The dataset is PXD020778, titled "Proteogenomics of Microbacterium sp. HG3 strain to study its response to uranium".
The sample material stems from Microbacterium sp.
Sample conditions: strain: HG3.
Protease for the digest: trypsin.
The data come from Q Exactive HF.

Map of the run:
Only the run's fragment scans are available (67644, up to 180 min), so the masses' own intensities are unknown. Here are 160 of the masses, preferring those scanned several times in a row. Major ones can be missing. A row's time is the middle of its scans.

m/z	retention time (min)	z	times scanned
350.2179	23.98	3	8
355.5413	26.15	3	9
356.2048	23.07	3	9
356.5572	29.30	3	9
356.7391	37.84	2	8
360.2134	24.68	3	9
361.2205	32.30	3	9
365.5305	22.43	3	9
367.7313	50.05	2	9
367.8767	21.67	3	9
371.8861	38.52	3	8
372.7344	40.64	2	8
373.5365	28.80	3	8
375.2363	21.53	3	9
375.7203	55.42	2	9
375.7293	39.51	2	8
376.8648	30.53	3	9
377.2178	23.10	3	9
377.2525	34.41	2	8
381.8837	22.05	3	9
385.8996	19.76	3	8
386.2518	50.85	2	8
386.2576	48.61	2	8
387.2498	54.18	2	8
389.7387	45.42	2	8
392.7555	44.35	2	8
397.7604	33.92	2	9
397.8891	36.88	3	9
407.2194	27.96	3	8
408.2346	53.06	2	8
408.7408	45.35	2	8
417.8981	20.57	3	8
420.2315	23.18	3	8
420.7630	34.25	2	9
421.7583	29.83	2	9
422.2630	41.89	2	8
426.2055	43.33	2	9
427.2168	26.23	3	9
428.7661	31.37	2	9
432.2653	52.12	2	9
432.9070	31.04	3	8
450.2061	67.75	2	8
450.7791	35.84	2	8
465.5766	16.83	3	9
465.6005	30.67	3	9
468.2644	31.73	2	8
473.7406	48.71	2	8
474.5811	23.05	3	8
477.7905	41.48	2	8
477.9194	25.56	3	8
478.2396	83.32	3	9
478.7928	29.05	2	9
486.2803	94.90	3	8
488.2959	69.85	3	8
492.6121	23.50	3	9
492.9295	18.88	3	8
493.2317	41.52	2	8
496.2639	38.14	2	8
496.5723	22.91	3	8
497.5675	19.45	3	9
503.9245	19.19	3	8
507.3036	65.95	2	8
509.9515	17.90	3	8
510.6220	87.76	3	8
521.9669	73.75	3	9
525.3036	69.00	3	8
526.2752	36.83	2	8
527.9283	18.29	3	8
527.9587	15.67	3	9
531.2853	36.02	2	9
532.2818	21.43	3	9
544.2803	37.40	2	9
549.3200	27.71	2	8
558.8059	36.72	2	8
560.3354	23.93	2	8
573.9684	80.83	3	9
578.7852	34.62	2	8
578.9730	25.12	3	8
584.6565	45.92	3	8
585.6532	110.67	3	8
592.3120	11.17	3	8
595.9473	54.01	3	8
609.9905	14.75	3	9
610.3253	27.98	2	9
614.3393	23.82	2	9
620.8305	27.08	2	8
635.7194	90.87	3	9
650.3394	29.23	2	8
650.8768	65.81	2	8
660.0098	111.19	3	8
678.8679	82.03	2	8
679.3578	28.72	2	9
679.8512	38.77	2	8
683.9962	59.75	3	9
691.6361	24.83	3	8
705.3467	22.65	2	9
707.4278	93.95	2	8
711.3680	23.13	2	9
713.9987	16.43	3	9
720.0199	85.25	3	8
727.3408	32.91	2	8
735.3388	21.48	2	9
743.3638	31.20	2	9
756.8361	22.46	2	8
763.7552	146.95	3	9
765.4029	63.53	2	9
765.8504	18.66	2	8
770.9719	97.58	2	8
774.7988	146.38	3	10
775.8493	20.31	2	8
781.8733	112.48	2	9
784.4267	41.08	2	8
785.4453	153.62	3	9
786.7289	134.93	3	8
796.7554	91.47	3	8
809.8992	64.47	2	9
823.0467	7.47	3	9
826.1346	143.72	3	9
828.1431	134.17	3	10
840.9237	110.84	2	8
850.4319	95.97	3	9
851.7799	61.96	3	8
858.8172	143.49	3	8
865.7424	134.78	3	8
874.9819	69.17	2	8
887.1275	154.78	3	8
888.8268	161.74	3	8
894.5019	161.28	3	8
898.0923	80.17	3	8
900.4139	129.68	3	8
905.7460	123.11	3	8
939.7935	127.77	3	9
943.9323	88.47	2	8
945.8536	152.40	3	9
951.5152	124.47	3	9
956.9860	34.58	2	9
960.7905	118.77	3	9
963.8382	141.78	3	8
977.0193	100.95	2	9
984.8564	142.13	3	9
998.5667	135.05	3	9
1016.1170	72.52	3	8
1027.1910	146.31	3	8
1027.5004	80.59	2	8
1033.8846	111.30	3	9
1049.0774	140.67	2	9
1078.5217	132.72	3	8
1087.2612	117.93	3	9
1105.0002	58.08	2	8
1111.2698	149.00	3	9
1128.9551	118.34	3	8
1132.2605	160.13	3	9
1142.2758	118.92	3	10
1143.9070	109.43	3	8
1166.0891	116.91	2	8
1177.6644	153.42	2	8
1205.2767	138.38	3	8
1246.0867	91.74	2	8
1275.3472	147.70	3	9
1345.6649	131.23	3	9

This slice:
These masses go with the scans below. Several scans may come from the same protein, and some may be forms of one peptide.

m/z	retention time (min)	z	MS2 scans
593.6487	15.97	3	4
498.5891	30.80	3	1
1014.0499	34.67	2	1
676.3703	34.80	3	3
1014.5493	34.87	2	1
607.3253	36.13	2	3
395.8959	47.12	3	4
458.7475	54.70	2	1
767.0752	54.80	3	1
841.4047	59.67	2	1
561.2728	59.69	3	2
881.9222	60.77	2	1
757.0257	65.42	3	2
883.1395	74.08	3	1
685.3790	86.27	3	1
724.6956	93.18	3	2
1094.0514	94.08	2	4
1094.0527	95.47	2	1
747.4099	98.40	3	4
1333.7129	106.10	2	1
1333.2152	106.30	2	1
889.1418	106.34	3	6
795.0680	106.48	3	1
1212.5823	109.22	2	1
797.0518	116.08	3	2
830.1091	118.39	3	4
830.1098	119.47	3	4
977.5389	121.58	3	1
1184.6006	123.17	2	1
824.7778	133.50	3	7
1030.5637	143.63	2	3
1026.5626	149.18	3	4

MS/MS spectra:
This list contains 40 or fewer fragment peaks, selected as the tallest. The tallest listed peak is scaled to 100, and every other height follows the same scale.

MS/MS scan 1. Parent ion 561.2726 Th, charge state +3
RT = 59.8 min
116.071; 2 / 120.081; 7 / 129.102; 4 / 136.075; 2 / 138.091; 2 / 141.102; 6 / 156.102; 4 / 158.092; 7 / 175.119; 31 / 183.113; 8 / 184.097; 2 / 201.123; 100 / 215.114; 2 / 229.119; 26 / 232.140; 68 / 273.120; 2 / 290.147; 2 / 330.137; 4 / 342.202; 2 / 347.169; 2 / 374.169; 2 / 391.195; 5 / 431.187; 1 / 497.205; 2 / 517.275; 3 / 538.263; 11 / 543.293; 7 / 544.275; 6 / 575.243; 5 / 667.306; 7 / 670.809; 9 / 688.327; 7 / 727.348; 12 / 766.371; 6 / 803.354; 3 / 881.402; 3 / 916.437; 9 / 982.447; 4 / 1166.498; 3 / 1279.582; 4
Peak labels:
immonium F	120.08
y1-NH3+	158.09
y1+	175.12
a2+	201.12
b2+	229.12
y2-NH3+	273.12
y2+	290.15
b3+	342.20
y3-NH3+	374.17
y3+	391.20
y4+	538.26
y5+	667.31
y11++	670.81
b12-NH3++	688.33
y12++	727.35
y6+	766.37
y7+	881.40
b8+	916.44
y8+	982.45
Putative peptide: DLLSDRTDVEFTDR (99%)

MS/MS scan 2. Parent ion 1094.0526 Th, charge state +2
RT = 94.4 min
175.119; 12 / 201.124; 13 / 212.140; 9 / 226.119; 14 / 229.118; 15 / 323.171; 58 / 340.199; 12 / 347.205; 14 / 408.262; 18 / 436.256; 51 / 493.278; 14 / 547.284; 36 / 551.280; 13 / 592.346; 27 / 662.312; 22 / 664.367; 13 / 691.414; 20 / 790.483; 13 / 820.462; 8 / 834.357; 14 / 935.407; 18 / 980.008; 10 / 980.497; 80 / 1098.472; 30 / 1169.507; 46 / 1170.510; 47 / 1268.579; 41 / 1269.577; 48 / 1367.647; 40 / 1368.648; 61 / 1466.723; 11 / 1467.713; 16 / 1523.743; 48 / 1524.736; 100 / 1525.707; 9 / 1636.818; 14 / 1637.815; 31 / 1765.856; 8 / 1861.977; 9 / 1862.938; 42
Peak labels:
y1+	175.12
a2+	201.12
b2+	229.12
int(PPQ)	323.17
y3+	347.21
int(LPPQ)	436.26
int(PPQIG)	493.28
y5+	547.28
b5+	551.28
int(PPQIGV)	592.35
y6+	662.31
b6+	664.37
b8+	820.46
y8+	834.36
y9+	935.41
y10+	1098.47
y11+	1169.51
y11+ iso1	1170.51
y12+	1268.58
y12+ iso1	1269.58
y13+	1367.65
y13+ iso1	1368.65
y14+	1466.72
y15+	1523.74
y16+	1636.82
Putative peptide: DLPPQIGVVVAYTGDDAETAR (99%)

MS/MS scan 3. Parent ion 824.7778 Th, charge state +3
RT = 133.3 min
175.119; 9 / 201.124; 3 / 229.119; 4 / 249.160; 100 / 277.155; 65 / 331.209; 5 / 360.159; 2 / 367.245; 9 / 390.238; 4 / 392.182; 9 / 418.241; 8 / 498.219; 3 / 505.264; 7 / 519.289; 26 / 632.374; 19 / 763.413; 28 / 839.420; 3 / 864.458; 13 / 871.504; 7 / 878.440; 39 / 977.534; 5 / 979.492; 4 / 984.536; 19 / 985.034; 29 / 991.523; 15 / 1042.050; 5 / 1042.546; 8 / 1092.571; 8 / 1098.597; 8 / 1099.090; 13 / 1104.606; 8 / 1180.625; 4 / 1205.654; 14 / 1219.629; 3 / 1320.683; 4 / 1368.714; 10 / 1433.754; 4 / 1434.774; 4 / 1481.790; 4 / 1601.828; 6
Peak labels:
y1+	175.12
int(LD-CO)	201.12
int(LD)	229.12
a2+	249.16
b2+	277.16
y3+	331.21
int(LDM)	360.16
int(PLR)	367.25
b3+	390.24
int(YLD)	392.18
y4+	418.24
int(PGVED)	498.22
b4+	505.26
y5+	519.29
y6+	632.37
y7+	763.41
b7+	871.50
y8+	878.44
y18++	984.54
y18++ iso1	985.03
y9+	991.52
y19++	1042.05
y19++ iso1	1042.55
y20++	1098.60
y20++ iso1	1099.09
y10+	1104.61
y11+	1219.63
b12+	1368.71
b13+	1481.79
y15+	1601.83
Putative peptide: IYLDPLRPGVEDLLDMITSGVR (99%)

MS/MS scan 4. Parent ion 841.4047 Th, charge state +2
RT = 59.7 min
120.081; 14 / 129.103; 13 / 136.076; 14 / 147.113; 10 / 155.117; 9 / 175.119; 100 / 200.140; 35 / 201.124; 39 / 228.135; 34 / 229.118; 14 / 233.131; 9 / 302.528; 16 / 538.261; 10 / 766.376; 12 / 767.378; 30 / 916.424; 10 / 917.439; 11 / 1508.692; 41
Same neutral mass as scan 1, in a different charge state and at about the same time. Recurring here: scan 1's b2+, b8+, y1+, y4+ and y6+.
Peak labels:
immonium F	120.08
y1+	175.12
a2+	201.12
b2+	229.12
y4+	538.26
y6+	766.38
b8+	916.42
Putative peptide: DLLSDRTDVEFTDR (90%)

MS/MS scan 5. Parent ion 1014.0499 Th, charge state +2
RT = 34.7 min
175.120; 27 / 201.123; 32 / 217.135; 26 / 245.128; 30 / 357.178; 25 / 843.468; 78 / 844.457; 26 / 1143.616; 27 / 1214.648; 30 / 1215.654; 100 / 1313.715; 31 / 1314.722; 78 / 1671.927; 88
Peak labels:
y1+	175.12
a2+	201.12
int(PF-CO)	217.14
int(PF)	245.13
b3+	357.18
y7+	843.47
y10+	1143.62
y11+	1214.65
y12+	1313.72
Putative peptide: EVQPFLVANSVPEKGKER (90%)

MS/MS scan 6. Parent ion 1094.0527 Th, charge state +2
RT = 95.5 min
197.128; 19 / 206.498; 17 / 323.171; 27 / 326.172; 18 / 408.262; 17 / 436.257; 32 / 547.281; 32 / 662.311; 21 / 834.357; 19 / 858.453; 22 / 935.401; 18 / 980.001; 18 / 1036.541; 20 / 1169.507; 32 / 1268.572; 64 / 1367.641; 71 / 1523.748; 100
Same precursor as scan 2. The peaks in common include that scan's y5+, y6+, y8+, y9+, y11+, y12+, y13+ and y15+.
Peak labels:
int(PPQ)	323.17
b3+	326.17
int(LPPQ)	436.26
y5+	547.28
y6+	662.31
y8+	834.36
y9+	935.40
y19++	980.00
y20++	1036.54
y11+	1169.51
y12+	1268.57
y13+	1367.64
y15+	1523.75
Putative peptide: DLPPQIGVVVAYTGDDAETAR (99%)

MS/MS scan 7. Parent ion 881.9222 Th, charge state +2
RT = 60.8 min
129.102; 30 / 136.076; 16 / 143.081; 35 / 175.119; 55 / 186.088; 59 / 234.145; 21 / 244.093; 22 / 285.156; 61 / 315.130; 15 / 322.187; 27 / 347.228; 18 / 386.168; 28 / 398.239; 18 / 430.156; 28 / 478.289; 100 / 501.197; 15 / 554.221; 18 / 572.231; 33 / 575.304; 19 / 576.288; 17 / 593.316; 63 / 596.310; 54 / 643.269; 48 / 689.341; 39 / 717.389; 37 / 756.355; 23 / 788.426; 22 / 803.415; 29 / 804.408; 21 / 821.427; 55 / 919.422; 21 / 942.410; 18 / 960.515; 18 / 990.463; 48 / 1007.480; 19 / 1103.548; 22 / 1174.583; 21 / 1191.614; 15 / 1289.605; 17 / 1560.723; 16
Peak labels:
b2+	143.08
y1+	175.12
int(AGD)	244.09
int(AAGD)	315.13
y2+	322.19
b5+	386.17
y3+	478.29
b7-H2O+	554.22
b7+	572.23
y4-H2O+	575.30
y4-NH3+	576.29
y4+	593.32
y10++	596.31
b8+	643.27
y12++	689.34
b9+	756.36
y6-H2O+	803.42
y6+	821.43
y7-NH3+	919.42
b11+	942.41
y8-NH3+	990.46
y9-NH3+	1103.55
y10-NH3+	1174.58
y10+	1191.61
y11-NH3+	1289.61
Putative peptide: AAAGDADAIADLDDRFR (99%)

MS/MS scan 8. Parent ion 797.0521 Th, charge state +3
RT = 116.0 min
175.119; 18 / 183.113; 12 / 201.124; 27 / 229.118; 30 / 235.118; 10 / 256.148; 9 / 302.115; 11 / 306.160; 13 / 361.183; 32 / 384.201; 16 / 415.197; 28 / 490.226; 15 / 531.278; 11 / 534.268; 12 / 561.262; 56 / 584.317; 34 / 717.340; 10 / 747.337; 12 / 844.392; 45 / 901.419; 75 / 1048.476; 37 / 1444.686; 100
Peak labels:
y1+	175.12
a2+	201.12
b2+	229.12
int(HP)	235.12
int(DW)	302.12
y3+	361.18
int(FVH)	384.20
b3+	415.20
y4+	490.23
y5+	561.26
y6+	747.34
y7+	844.39
y8+	901.42
y9+	1048.48
y13+	1444.69
Putative peptide: LDWFFVHPAEVFGPWAEGER (99%)

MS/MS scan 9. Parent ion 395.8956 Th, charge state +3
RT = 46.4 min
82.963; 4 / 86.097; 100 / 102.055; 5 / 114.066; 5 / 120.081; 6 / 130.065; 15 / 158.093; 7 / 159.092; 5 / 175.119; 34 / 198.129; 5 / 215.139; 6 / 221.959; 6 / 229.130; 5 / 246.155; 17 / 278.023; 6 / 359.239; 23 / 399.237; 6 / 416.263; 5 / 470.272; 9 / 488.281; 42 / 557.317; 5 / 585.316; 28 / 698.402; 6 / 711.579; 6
Peak labels:
immonium L/I	86.10
immonium E	102.06
y1-NH3+	158.09
immonium W	159.09
y1+	175.12
y2-NH3+	229.13
y2+	246.16
y3+	359.24
b3+	399.24
y4-H2O+	470.27
y4+	488.28
a4+	557.32
b4+	585.32
b5+	698.40
Putative peptide: IREWIEIAR (99%)

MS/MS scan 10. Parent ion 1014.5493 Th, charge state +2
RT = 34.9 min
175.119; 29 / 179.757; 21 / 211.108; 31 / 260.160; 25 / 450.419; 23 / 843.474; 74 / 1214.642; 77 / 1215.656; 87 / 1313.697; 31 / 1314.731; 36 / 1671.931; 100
Peak labels:
y1+	175.12
b2-H2O+	211.11
y7+	843.47
y11+	1214.64
y12+	1313.70
Putative peptide: EVQPFLVANSVPEKGKER with an M+1 precursor (60%)

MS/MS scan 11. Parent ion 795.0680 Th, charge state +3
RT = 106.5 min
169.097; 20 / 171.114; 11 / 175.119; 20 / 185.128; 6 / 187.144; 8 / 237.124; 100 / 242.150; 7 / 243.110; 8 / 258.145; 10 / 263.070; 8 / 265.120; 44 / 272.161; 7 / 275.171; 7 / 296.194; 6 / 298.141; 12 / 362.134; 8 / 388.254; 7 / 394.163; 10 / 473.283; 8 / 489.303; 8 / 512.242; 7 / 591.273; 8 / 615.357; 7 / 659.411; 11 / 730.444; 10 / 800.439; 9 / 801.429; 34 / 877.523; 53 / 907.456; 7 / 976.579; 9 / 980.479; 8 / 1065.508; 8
Peak labels:
int(PA)	169.10
int(GL)	171.11
a2+	237.12
int(LQ)	242.15
int(NQ)	243.11
y2-NH3+	258.15
int(DM(+15.99))	263.07
b2+	265.12
int(GLT)	272.16
y2+	275.17
int(EPA)	298.14
y3+	388.25
b3+	394.16
y4+	489.30
y6+	659.41
y7+	730.44
y8+	877.52
y9+	976.58
Putative peptide: TYEPAEVDM(+15.99)INQVFAGLTLQK (90%)

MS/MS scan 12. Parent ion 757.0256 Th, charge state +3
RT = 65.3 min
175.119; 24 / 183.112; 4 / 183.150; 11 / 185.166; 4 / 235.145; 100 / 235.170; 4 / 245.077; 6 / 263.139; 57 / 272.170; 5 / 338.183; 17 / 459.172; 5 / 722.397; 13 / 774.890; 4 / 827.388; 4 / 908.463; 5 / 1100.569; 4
Peak labels:
y1+	175.12
a2+	235.15
int(DE)	245.08
b2+	263.14
y2+	338.18
int(VDDE)	459.17
y5+	722.40
y13++	774.89
y7+	908.46
Putative peptide: VYVDDEPISLDDADVREYR (90%)

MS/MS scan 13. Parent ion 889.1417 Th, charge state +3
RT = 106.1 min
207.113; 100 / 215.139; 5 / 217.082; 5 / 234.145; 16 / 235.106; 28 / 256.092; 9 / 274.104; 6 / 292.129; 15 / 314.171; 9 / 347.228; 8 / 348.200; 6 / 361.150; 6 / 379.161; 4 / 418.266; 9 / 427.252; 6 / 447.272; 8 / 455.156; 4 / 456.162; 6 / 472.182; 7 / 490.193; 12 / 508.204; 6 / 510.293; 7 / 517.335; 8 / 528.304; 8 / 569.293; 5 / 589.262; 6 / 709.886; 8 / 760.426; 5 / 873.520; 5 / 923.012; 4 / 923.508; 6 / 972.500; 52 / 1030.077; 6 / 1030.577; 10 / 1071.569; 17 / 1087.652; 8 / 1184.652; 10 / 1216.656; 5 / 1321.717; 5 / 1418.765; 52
Peak labels:
a2+	207.11
int(TI)	215.14
int(SE)	217.08
y2+	234.15
b2+	235.11
int(GSE-H2O)	256.09
int(GSE)	274.10
b3+	292.13
int(IEA)	314.17
y3+	347.23
int(LPH)	348.20
b4-H2O+	361.15
b4+	379.16
y4+	418.27
int(PHLV)	447.27
b5-H2O+	490.19
b5+	508.20
y5+	517.34
b6-H2O+	589.26
y13++	709.89
y17++	923.01
y17++ iso1	923.51
y9+	972.50
y19++	1030.08
y19++ iso1	1030.58
y10+	1071.57
y11+	1184.65
y12+	1321.72
y13+	1418.77
Putative peptide: SFGSEVTIIEALPHLVPNEDVALSK (99%)

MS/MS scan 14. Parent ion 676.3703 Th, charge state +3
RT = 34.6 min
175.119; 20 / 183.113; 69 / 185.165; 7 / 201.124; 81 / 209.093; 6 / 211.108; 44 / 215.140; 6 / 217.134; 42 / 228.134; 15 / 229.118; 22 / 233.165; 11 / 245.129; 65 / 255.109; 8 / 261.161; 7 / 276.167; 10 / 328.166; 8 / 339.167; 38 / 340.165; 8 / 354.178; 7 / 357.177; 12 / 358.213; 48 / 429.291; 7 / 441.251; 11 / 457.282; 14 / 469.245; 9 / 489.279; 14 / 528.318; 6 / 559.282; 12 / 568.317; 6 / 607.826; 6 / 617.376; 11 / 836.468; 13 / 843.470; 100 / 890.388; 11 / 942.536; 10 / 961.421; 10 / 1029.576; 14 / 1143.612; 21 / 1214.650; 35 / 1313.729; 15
The same neutral mass as scan 5, at another charge and at about the same time. Recurring here: scan 5's b3+, y1+, y7+, y10+, y11+ and y12+.
Peak labels:
y1+	175.12
a2+	201.12
b2-H2O+	211.11
int(PF-CO)	217.13
int(VQ)	228.13
b2+	229.12
int(FL-CO)	233.17
int(PF)	245.13
int(FL)	261.16
b3-H2O+	339.17
b3+	357.18
int(PFL)	358.21
int(PFLV)	457.28
y4+	489.28
int(PFLVA)	528.32
y11++	607.83
y5+	617.38
y7+	843.47
y8+	942.54
y9+	1029.58
y10+	1143.61
y11+	1214.65
y12+	1313.73
Putative peptide: EVQPFLVANSVPEKGKER (99%)

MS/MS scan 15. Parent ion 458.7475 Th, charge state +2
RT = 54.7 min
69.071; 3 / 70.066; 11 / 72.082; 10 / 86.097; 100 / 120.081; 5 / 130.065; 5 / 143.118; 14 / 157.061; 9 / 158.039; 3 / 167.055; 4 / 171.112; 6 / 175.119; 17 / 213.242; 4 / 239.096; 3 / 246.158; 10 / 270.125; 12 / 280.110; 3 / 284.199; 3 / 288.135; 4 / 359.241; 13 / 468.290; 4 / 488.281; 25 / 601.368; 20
Compared with scan 9, the neutral mass is about 269.18 Da lighter. Recurring here: scan 9's y1+, y2+, y3+ and y4+.
Peak labels:
immonium L/I	86.10
y1+	175.12
y2+	246.16
a2+	288.14
y3+	359.24
y4+	488.28
y5+	601.37
Putative peptide: EWIEIAR (99%)

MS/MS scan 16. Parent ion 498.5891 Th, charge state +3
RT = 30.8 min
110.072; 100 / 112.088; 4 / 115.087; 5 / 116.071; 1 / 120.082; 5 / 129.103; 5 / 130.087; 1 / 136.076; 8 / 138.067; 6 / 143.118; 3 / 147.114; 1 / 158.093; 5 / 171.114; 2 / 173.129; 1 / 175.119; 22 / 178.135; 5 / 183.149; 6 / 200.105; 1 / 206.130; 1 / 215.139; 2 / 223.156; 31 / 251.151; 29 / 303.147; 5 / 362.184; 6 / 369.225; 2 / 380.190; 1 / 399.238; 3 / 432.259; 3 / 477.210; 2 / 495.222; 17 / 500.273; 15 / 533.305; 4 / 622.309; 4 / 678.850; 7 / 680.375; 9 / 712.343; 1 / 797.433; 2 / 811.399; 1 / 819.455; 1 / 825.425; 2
Peak labels:
immonium H	110.07
immonium R-NH3	112.09
immonium F	120.08
immonium Y	136.08
y1-NH3+	158.09
y1+	175.12
a2+	223.16
b2+	251.15
b3-H2O+	362.18
b3+	380.19
y4+	432.26
b4-H2O+	477.21
b4+	495.22
y8++	500.27
y5+	533.31
y10++	622.31
y11++	678.85
y6+	680.38
y7-NH3+	819.46
Putative peptide: HLEDYRFTGSIR (99%)

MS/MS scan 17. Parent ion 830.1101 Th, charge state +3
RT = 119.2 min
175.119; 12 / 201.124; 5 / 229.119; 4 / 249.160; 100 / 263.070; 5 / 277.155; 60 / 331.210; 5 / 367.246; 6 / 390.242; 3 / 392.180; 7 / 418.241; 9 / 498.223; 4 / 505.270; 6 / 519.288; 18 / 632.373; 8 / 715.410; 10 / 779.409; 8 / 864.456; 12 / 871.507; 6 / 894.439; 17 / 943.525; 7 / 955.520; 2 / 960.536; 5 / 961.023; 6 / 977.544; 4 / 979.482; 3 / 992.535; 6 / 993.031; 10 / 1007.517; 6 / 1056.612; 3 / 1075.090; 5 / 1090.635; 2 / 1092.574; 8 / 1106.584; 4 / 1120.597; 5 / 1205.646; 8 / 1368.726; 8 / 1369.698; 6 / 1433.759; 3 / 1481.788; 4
Relative to scan 3, this peptide measures about 16.00 Da heavier. The peaks in common include that scan's b7+, b12+, b13+, y1+, y3+, y4+, y5+ and y6+. Shifted by that mass, divided by the ion's charge: scan 3's y7+ to 779.41, y8+ to 894.44, y9+ to 1007.52, y10+ to 1120.60, y18++ to 992.54.
Peak labels:
y1+	175.12
int(LD-CO)	201.12
int(LD)	229.12
a2+	249.16
int(DM(+15.99))	263.07
b2+	277.16
y3+	331.21
int(PLR)	367.25
b3+	390.24
int(YLD)	392.18
y4+	418.24
int(PGVED)	498.22
b4+	505.27
y5+	519.29
y6+	632.37
b6+	715.41
y7+	779.41
b7+	871.51
y8+	894.44
y9-CH4SO+	943.53
y18-CH4SO++	960.54
y18++	992.54
y18++ iso1	993.03
y9+	1007.52
y10-CH4SO+	1056.61
y20++	1106.58
y10+	1120.60
b12+	1368.73
b13+	1481.79
Putative peptide: IYLDPLRPGVEDLLDM(+15.99)ITSGVR (99%)

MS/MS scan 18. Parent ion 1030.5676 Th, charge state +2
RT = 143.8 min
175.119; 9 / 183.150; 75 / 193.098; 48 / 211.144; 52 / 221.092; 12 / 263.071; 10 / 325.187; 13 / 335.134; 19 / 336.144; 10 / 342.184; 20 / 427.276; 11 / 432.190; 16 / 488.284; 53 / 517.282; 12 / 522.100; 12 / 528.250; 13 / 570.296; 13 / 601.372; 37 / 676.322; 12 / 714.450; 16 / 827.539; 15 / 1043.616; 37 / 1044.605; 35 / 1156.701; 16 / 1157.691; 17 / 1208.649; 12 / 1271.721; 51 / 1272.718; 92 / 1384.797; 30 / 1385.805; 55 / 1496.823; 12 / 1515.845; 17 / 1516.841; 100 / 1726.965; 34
Peak labels:
a2+	193.10
b2+	221.09
int(NPI)	325.19
b3+	335.13
int(PIM)	342.18
b4+	432.19
y6+	488.28
b5-NH3+	528.25
int(PIMID)	570.30
y7+	601.37
b6+	676.32
y8+	714.45
y9+	827.54
y11+	1043.62
y12+	1156.70
y13+	1271.72
y14+	1384.80
y15+	1515.85
Putative peptide: GYNPIMIDLSELLLGGGGIK (90%)

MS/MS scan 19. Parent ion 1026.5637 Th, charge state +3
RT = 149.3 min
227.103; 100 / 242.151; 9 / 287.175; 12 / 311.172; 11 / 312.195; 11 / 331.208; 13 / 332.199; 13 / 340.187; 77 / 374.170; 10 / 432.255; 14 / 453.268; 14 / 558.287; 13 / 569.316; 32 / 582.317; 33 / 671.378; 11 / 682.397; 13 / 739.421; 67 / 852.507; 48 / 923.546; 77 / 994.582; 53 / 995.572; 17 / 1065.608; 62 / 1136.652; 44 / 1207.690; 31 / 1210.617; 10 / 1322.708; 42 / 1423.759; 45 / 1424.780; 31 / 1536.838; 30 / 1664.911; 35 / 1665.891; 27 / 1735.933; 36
Peak labels:
int(PE)	227.10
int(QI)	242.15
y3+	331.21
b3+	332.20
int(PEI)	340.19
int(FPE)	374.17
y4+	432.26
y9-H2O++	453.27
b5+	558.29
y5+	569.32
int(PEILE)	582.32
b6+	671.38
y6+	682.40
y7+	739.42
y8+	852.51
y9+	923.55
y10+	994.58
y11+	1065.61
y12+	1136.65
y13+	1207.69
y14+	1322.71
y15+	1423.76
y16+	1536.84
y18+	1664.91
y19+	1735.93
Putative peptide: ALFPEILESTQIAGALTDAAAAALGLHTGVR (99%)

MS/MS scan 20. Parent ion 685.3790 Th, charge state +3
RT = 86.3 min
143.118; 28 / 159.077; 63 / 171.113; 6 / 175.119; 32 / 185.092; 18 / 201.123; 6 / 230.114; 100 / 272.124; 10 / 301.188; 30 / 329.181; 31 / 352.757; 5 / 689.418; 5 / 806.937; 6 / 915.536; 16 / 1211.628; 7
Peak labels:
int(AV-CO)	143.12
b2+	159.08
int(AV)	171.11
y1+	175.12
int(SL)	201.12
b3+	230.11
int(GVD)	272.12
a4+	301.19
b4+	329.18
y15++	806.94
y8+	915.54
y11-NH3+	1211.63
Putative peptide: SAAVLGVDLPTDSLAEIARR (90%)

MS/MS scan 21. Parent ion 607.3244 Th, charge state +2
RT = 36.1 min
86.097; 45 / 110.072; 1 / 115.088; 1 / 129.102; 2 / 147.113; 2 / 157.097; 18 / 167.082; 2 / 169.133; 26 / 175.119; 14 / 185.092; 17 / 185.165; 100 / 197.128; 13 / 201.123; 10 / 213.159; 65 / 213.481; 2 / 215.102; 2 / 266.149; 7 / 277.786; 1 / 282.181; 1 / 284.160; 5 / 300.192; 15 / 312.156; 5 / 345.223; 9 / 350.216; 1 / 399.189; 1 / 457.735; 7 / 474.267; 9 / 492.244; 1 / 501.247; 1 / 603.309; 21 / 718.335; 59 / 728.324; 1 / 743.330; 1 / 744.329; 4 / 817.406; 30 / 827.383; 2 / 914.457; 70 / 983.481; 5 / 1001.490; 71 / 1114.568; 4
Peak labels:
immonium L/I	86.10
int(SP-CO)	157.10
int(SP-H2O)	167.08
int(PV-CO)	169.13
y1+	175.12
int(SP)	185.09
a2+	185.17
int(PV)	197.13
int(LS)	201.12
b2+	213.16
int(VD)	215.10
int(SPV-H2O)	266.15
b3-H2O+	282.18
int(SPV)	284.16
b3+	300.19
int(PVD)	312.16
y3+	345.22
int(SPVD)	399.19
y8++	457.74
y4+	474.27
y9-H2O++	492.24
y9++	501.25
y5+	603.31
y6+	718.34
y7+	817.41
y8+	914.46
y9-H2O+	983.48
y9+	1001.49
y10+	1114.57
Putative peptide: VLSPVDEEAVR (99%)

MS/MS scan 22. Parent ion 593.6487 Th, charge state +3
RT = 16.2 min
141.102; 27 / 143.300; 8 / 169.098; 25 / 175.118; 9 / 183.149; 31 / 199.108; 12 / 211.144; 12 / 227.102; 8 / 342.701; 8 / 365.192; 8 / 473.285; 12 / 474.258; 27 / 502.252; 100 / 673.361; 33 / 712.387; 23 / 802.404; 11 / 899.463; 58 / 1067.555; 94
Peak labels:
int(PA-CO)	141.10
int(PA)	169.10
y1+	175.12
int(PL-CO)	183.15
int(PE-CO)	199.11
int(PL)	211.14
int(PE)	227.10
b4+	365.19
y4+	473.29
a5+	474.26
b5+	502.25
y6+	673.36
b7+	712.39
y7+	802.40
y8+	899.46
y10+	1067.56
Putative peptide: HGVAHPLPAPEAEAQVR (99%)

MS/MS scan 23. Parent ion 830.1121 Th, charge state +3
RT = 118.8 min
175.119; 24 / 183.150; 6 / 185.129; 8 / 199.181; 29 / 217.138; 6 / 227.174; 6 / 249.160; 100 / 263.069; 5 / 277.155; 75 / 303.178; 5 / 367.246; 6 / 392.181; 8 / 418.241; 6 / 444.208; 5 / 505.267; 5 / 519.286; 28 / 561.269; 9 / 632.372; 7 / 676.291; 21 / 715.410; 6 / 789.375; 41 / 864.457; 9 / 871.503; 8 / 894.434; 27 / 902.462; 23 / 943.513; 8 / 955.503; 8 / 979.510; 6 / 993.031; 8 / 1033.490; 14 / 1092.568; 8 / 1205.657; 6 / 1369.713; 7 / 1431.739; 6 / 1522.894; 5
Same precursor as scan 17 and at about the same time. Recurring here: that scan's b2+, b4+, b7+, y1+, y4+, y5+, y6+ and y8+.
Peak labels:
y1+	175.12
int(LL-CO)	199.18
int(LL)	227.17
a2+	249.16
int(DM(+15.99))	263.07
b2+	277.16
int(PLR)	367.25
int(YLD)	392.18
y4+	418.24
b4+	505.27
y5+	519.29
y6+	632.37
y7-CH4SO+	715.41
b7+	871.50
y8+	894.43
Putative peptide: IYLDPLRPGVEDLLDM(+15.99)ITSGVR (90%)

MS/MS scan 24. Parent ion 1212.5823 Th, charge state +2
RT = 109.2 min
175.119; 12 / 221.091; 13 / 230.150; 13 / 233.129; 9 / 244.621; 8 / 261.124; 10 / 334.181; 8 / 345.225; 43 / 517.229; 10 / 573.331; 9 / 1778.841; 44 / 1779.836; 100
Peak labels:
y1+	175.12
int(TK)	230.15
y3+	345.23
b6+	517.23
y5+	573.33
y14+	1778.84
y14+ iso1	1779.84
Putative peptide: GATADTKPDIEEWWSYLDGLR with an M+1 precursor (90%)

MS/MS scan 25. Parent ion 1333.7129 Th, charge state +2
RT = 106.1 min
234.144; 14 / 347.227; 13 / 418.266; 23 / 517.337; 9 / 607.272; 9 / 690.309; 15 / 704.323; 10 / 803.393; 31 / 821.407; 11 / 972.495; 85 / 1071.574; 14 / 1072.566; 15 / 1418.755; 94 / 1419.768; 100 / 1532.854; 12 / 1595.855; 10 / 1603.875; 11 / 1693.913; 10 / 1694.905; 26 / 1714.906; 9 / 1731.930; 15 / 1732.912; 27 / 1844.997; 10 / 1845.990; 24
Peak labels:
y2+	234.14
y3+	347.23
y4+	418.27
y5+	517.34
b6+	607.27
b7-H2O+	690.31
b8-H2O+	803.39
b8+	821.41
y9+	972.50
y10+	1071.57
y13+	1418.76
y13+ iso1	1419.77
b16+	1693.91
b16+ iso1	1694.91
y16-NH3+	1714.91
y16+	1731.93
y17+	1845.00
y17+ iso1	1845.99
Putative peptide: SFGSEVTIIEALPHLVPNEDVALSK with an M+1 precursor (90%)

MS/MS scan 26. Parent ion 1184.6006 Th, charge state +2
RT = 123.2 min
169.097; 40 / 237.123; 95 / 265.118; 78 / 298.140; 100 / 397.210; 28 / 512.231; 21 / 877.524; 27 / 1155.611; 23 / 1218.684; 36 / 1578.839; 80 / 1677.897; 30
Peak labels:
int(PA)	169.10
a2+	237.12
b2+	265.12
int(EPA)	298.14
int(PAEV)	397.21
y8+	877.52
y11+	1218.68
Putative peptide: TYEPAEVDMINQVFAGLTLQK with an M+1 precursor (60%)

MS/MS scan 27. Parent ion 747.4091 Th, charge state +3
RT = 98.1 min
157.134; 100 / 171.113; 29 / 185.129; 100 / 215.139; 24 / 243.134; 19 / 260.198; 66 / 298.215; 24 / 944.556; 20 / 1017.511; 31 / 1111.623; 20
Peak labels:
a2+	157.13
b2+	185.13
y4-NH3++	215.14
int(IE)	243.13
y2+	260.20
b3+	298.22
y9+	944.56
Putative peptide: ALIEQLDADAQKALEANSVLK (60%)

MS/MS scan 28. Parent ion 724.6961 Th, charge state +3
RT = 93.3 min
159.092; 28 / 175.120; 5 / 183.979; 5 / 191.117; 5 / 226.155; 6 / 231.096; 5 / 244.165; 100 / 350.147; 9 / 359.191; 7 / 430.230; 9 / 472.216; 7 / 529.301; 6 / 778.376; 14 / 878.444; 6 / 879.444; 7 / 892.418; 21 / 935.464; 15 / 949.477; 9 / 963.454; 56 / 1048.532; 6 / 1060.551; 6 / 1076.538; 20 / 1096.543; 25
Peak labels:
immonium W	159.09
y2-H2O+	226.16
int(TE)	231.10
y2+	244.17
y3+	359.19
y4+	430.23
int(WVAD)	472.22
y5+	529.30
b6+	778.38
y7+	878.44
b8+	892.42
a9+	935.46
y8+	949.48
b9+	963.45
b10+	1076.54
y9+	1096.54
Putative peptide: RYTEIDGGAIFAYWVADPK (99%)

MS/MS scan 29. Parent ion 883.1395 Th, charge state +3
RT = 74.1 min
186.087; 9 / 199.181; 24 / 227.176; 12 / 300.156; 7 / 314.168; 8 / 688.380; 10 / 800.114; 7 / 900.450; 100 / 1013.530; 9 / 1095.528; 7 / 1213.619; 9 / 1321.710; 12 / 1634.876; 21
Peak labels:
int(QG)	186.09
a2+	199.18
b2+	227.18
int(LAD)	300.16
y6+	688.38
y8+	900.45
y9+	1013.53
y11+	1213.62
b13+	1321.71
b16+	1634.88
Putative peptide: LLADAADGPREVLLAEIPDAEQGKR (90%)

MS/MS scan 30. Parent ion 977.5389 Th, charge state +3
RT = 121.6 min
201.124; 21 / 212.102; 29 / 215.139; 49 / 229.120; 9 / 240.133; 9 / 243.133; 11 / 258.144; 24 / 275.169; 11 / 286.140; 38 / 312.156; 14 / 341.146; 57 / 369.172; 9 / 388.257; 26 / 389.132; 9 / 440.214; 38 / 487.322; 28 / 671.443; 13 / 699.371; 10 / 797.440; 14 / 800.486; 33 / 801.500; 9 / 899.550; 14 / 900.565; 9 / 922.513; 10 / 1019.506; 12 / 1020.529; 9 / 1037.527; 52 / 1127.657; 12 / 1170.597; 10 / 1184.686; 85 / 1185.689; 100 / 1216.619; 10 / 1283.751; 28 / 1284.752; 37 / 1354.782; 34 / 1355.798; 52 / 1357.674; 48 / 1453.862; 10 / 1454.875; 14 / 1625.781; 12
Peak labels: no ion series assigned
Putative peptide: unidentified
Seems to contain ions of: ELSIKHDVDPNEVVAVGDLVEALVLQK (3+), giving b2+ 243.13, y2+ 275.17, y3+ 388.26, y4+ 487.32, y6+ 671.44, y7+ 800.49, y8+ 899.55, b9+ 1037.53, y11+ 1184.69, y12+ 1283.75, y14+ 1453.86

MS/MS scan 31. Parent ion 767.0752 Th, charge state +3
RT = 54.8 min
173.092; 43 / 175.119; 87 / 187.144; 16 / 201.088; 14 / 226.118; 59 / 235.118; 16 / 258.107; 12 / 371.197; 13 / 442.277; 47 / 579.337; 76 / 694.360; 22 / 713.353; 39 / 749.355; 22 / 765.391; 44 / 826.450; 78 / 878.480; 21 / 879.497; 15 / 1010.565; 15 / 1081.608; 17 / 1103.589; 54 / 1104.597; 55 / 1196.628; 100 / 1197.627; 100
Peak labels:
int(AE-CO)	173.09
y1+	175.12
int(AE)	201.09
int(PQ)	226.12
int(HP)	235.12
int(AEG)	258.11
y4+	442.28
y5+	579.34
y6+	694.36
b7+	713.35
y7+	765.39
b8+	826.45
y8+	878.48
b10+	1010.57
b11+	1081.61
y10+	1103.59
y10+ iso1	1104.60
b12+	1196.63
b12+ iso1	1197.63
Putative peptide: AREVAEGILAADPQLADHPGLR (99%)

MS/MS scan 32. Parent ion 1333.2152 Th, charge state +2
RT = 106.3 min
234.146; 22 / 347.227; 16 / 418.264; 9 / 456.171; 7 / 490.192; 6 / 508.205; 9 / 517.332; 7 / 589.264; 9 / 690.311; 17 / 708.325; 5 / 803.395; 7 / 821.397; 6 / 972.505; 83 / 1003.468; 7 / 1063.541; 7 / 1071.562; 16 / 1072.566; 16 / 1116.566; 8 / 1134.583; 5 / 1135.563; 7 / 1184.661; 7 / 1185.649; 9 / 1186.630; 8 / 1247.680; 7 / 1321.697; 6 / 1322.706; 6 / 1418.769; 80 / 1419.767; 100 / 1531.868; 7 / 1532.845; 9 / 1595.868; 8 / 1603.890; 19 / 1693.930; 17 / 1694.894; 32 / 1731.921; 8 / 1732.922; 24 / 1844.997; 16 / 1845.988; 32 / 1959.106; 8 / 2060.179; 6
The same neutral mass as scan 13, in a different charge state and at about the same time. Recurring here: that scan's y3+, y4+, y5+, y9+, y10+, y11+, y12+ and y13+.
Peak labels:
y2+	234.15
y3+	347.23
y4+	418.26
int(PNED)	456.17
b5-H2O+	490.19
b5+	508.21
y5+	517.33
b6-H2O+	589.26
b7-H2O+	690.31
b7+	708.33
b8-H2O+	803.40
b8+	821.40
y9+	972.51
b10+	1063.54
y10+	1071.56
y10+ iso1	1072.57
b11-H2O+	1116.57
b11+	1134.58
y11+	1184.66
y12+	1321.70
y12+ iso1	1322.71
y13+	1418.77
y13+ iso1	1419.77
y14+	1531.87
b16+	1693.93
y16+	1731.92
y17+	1845.00
y17+ iso1	1845.99
Putative peptide: SFGSEVTIIEALPHLVPNEDVALSK (99%)

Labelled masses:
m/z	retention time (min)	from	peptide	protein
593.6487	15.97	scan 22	HGVAHPLPAPEAEAQVR	-
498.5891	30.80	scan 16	HLEDYRFTGSIR	-
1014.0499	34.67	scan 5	EVQPFLVANSVPEKGKER	-
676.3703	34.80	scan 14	EVQPFLVANSVPEKGKER	-
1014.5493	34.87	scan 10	EVQPFLVANSVPEKGKER with an M+1 precursor (uncertain)	-
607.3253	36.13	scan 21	VLSPVDEEAVR	-
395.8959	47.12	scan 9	IREWIEIAR	mocA
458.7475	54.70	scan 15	EWIEIAR	mocA
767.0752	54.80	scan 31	AREVAEGILAADPQLADHPGLR	-
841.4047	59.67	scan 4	DLLSDRTDVEFTDR	-
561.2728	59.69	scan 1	DLLSDRTDVEFTDR	-
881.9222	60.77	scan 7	AAAGDADAIADLDDRFR	-
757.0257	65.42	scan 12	VYVDDEPISLDDADVREYR	-
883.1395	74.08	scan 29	LLADAADGPREVLLAEIPDAEQGKR	-
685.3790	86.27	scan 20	SAAVLGVDLPTDSLAEIARR	-
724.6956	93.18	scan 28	RYTEIDGGAIFAYWVADPK	-
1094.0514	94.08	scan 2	DLPPQIGVVVAYTGDDAETAR	-
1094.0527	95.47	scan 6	DLPPQIGVVVAYTGDDAETAR	-
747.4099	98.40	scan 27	ALIEQLDADAQKALEANSVLK (uncertain)	Iron-siderophore ABC transporter substrate-binding protein (A0AAJ6APB2), if the peptide is right
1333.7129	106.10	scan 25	SFGSEVTIIEALPHLVPNEDVALSK with an M+1 precursor	-
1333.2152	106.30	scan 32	SFGSEVTIIEALPHLVPNEDVALSK	-
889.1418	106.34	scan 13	SFGSEVTIIEALPHLVPNEDVALSK	-
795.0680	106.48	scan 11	TYEPAEVDM(+15.99)INQVFAGLTLQK	-
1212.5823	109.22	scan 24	GATADTKPDIEEWWSYLDGLR with an M+1 precursor	-
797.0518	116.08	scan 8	LDWFFVHPAEVFGPWAEGER	-
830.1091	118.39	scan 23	IYLDPLRPGVEDLLDM(+15.99)ITSGVR	-
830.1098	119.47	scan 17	IYLDPLRPGVEDLLDM(+15.99)ITSGVR	-
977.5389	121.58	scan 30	unlabelled	-
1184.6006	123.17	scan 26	TYEPAEVDMINQVFAGLTLQK with an M+1 precursor (uncertain)	-
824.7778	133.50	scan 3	IYLDPLRPGVEDLLDMITSGVR	-
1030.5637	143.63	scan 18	GYNPIMIDLSELLLGGGGIK	-
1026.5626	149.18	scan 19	ALFPEILESTQIAGALTDAAAAALGLHTGVR	-

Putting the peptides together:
- Scans 9 and 15: 2 peptides of Oxidoreductase (mocA, A0A4Y4B1R4, Microbacterium maritypicum). These scans cover residues 169-177 of its 328 residues.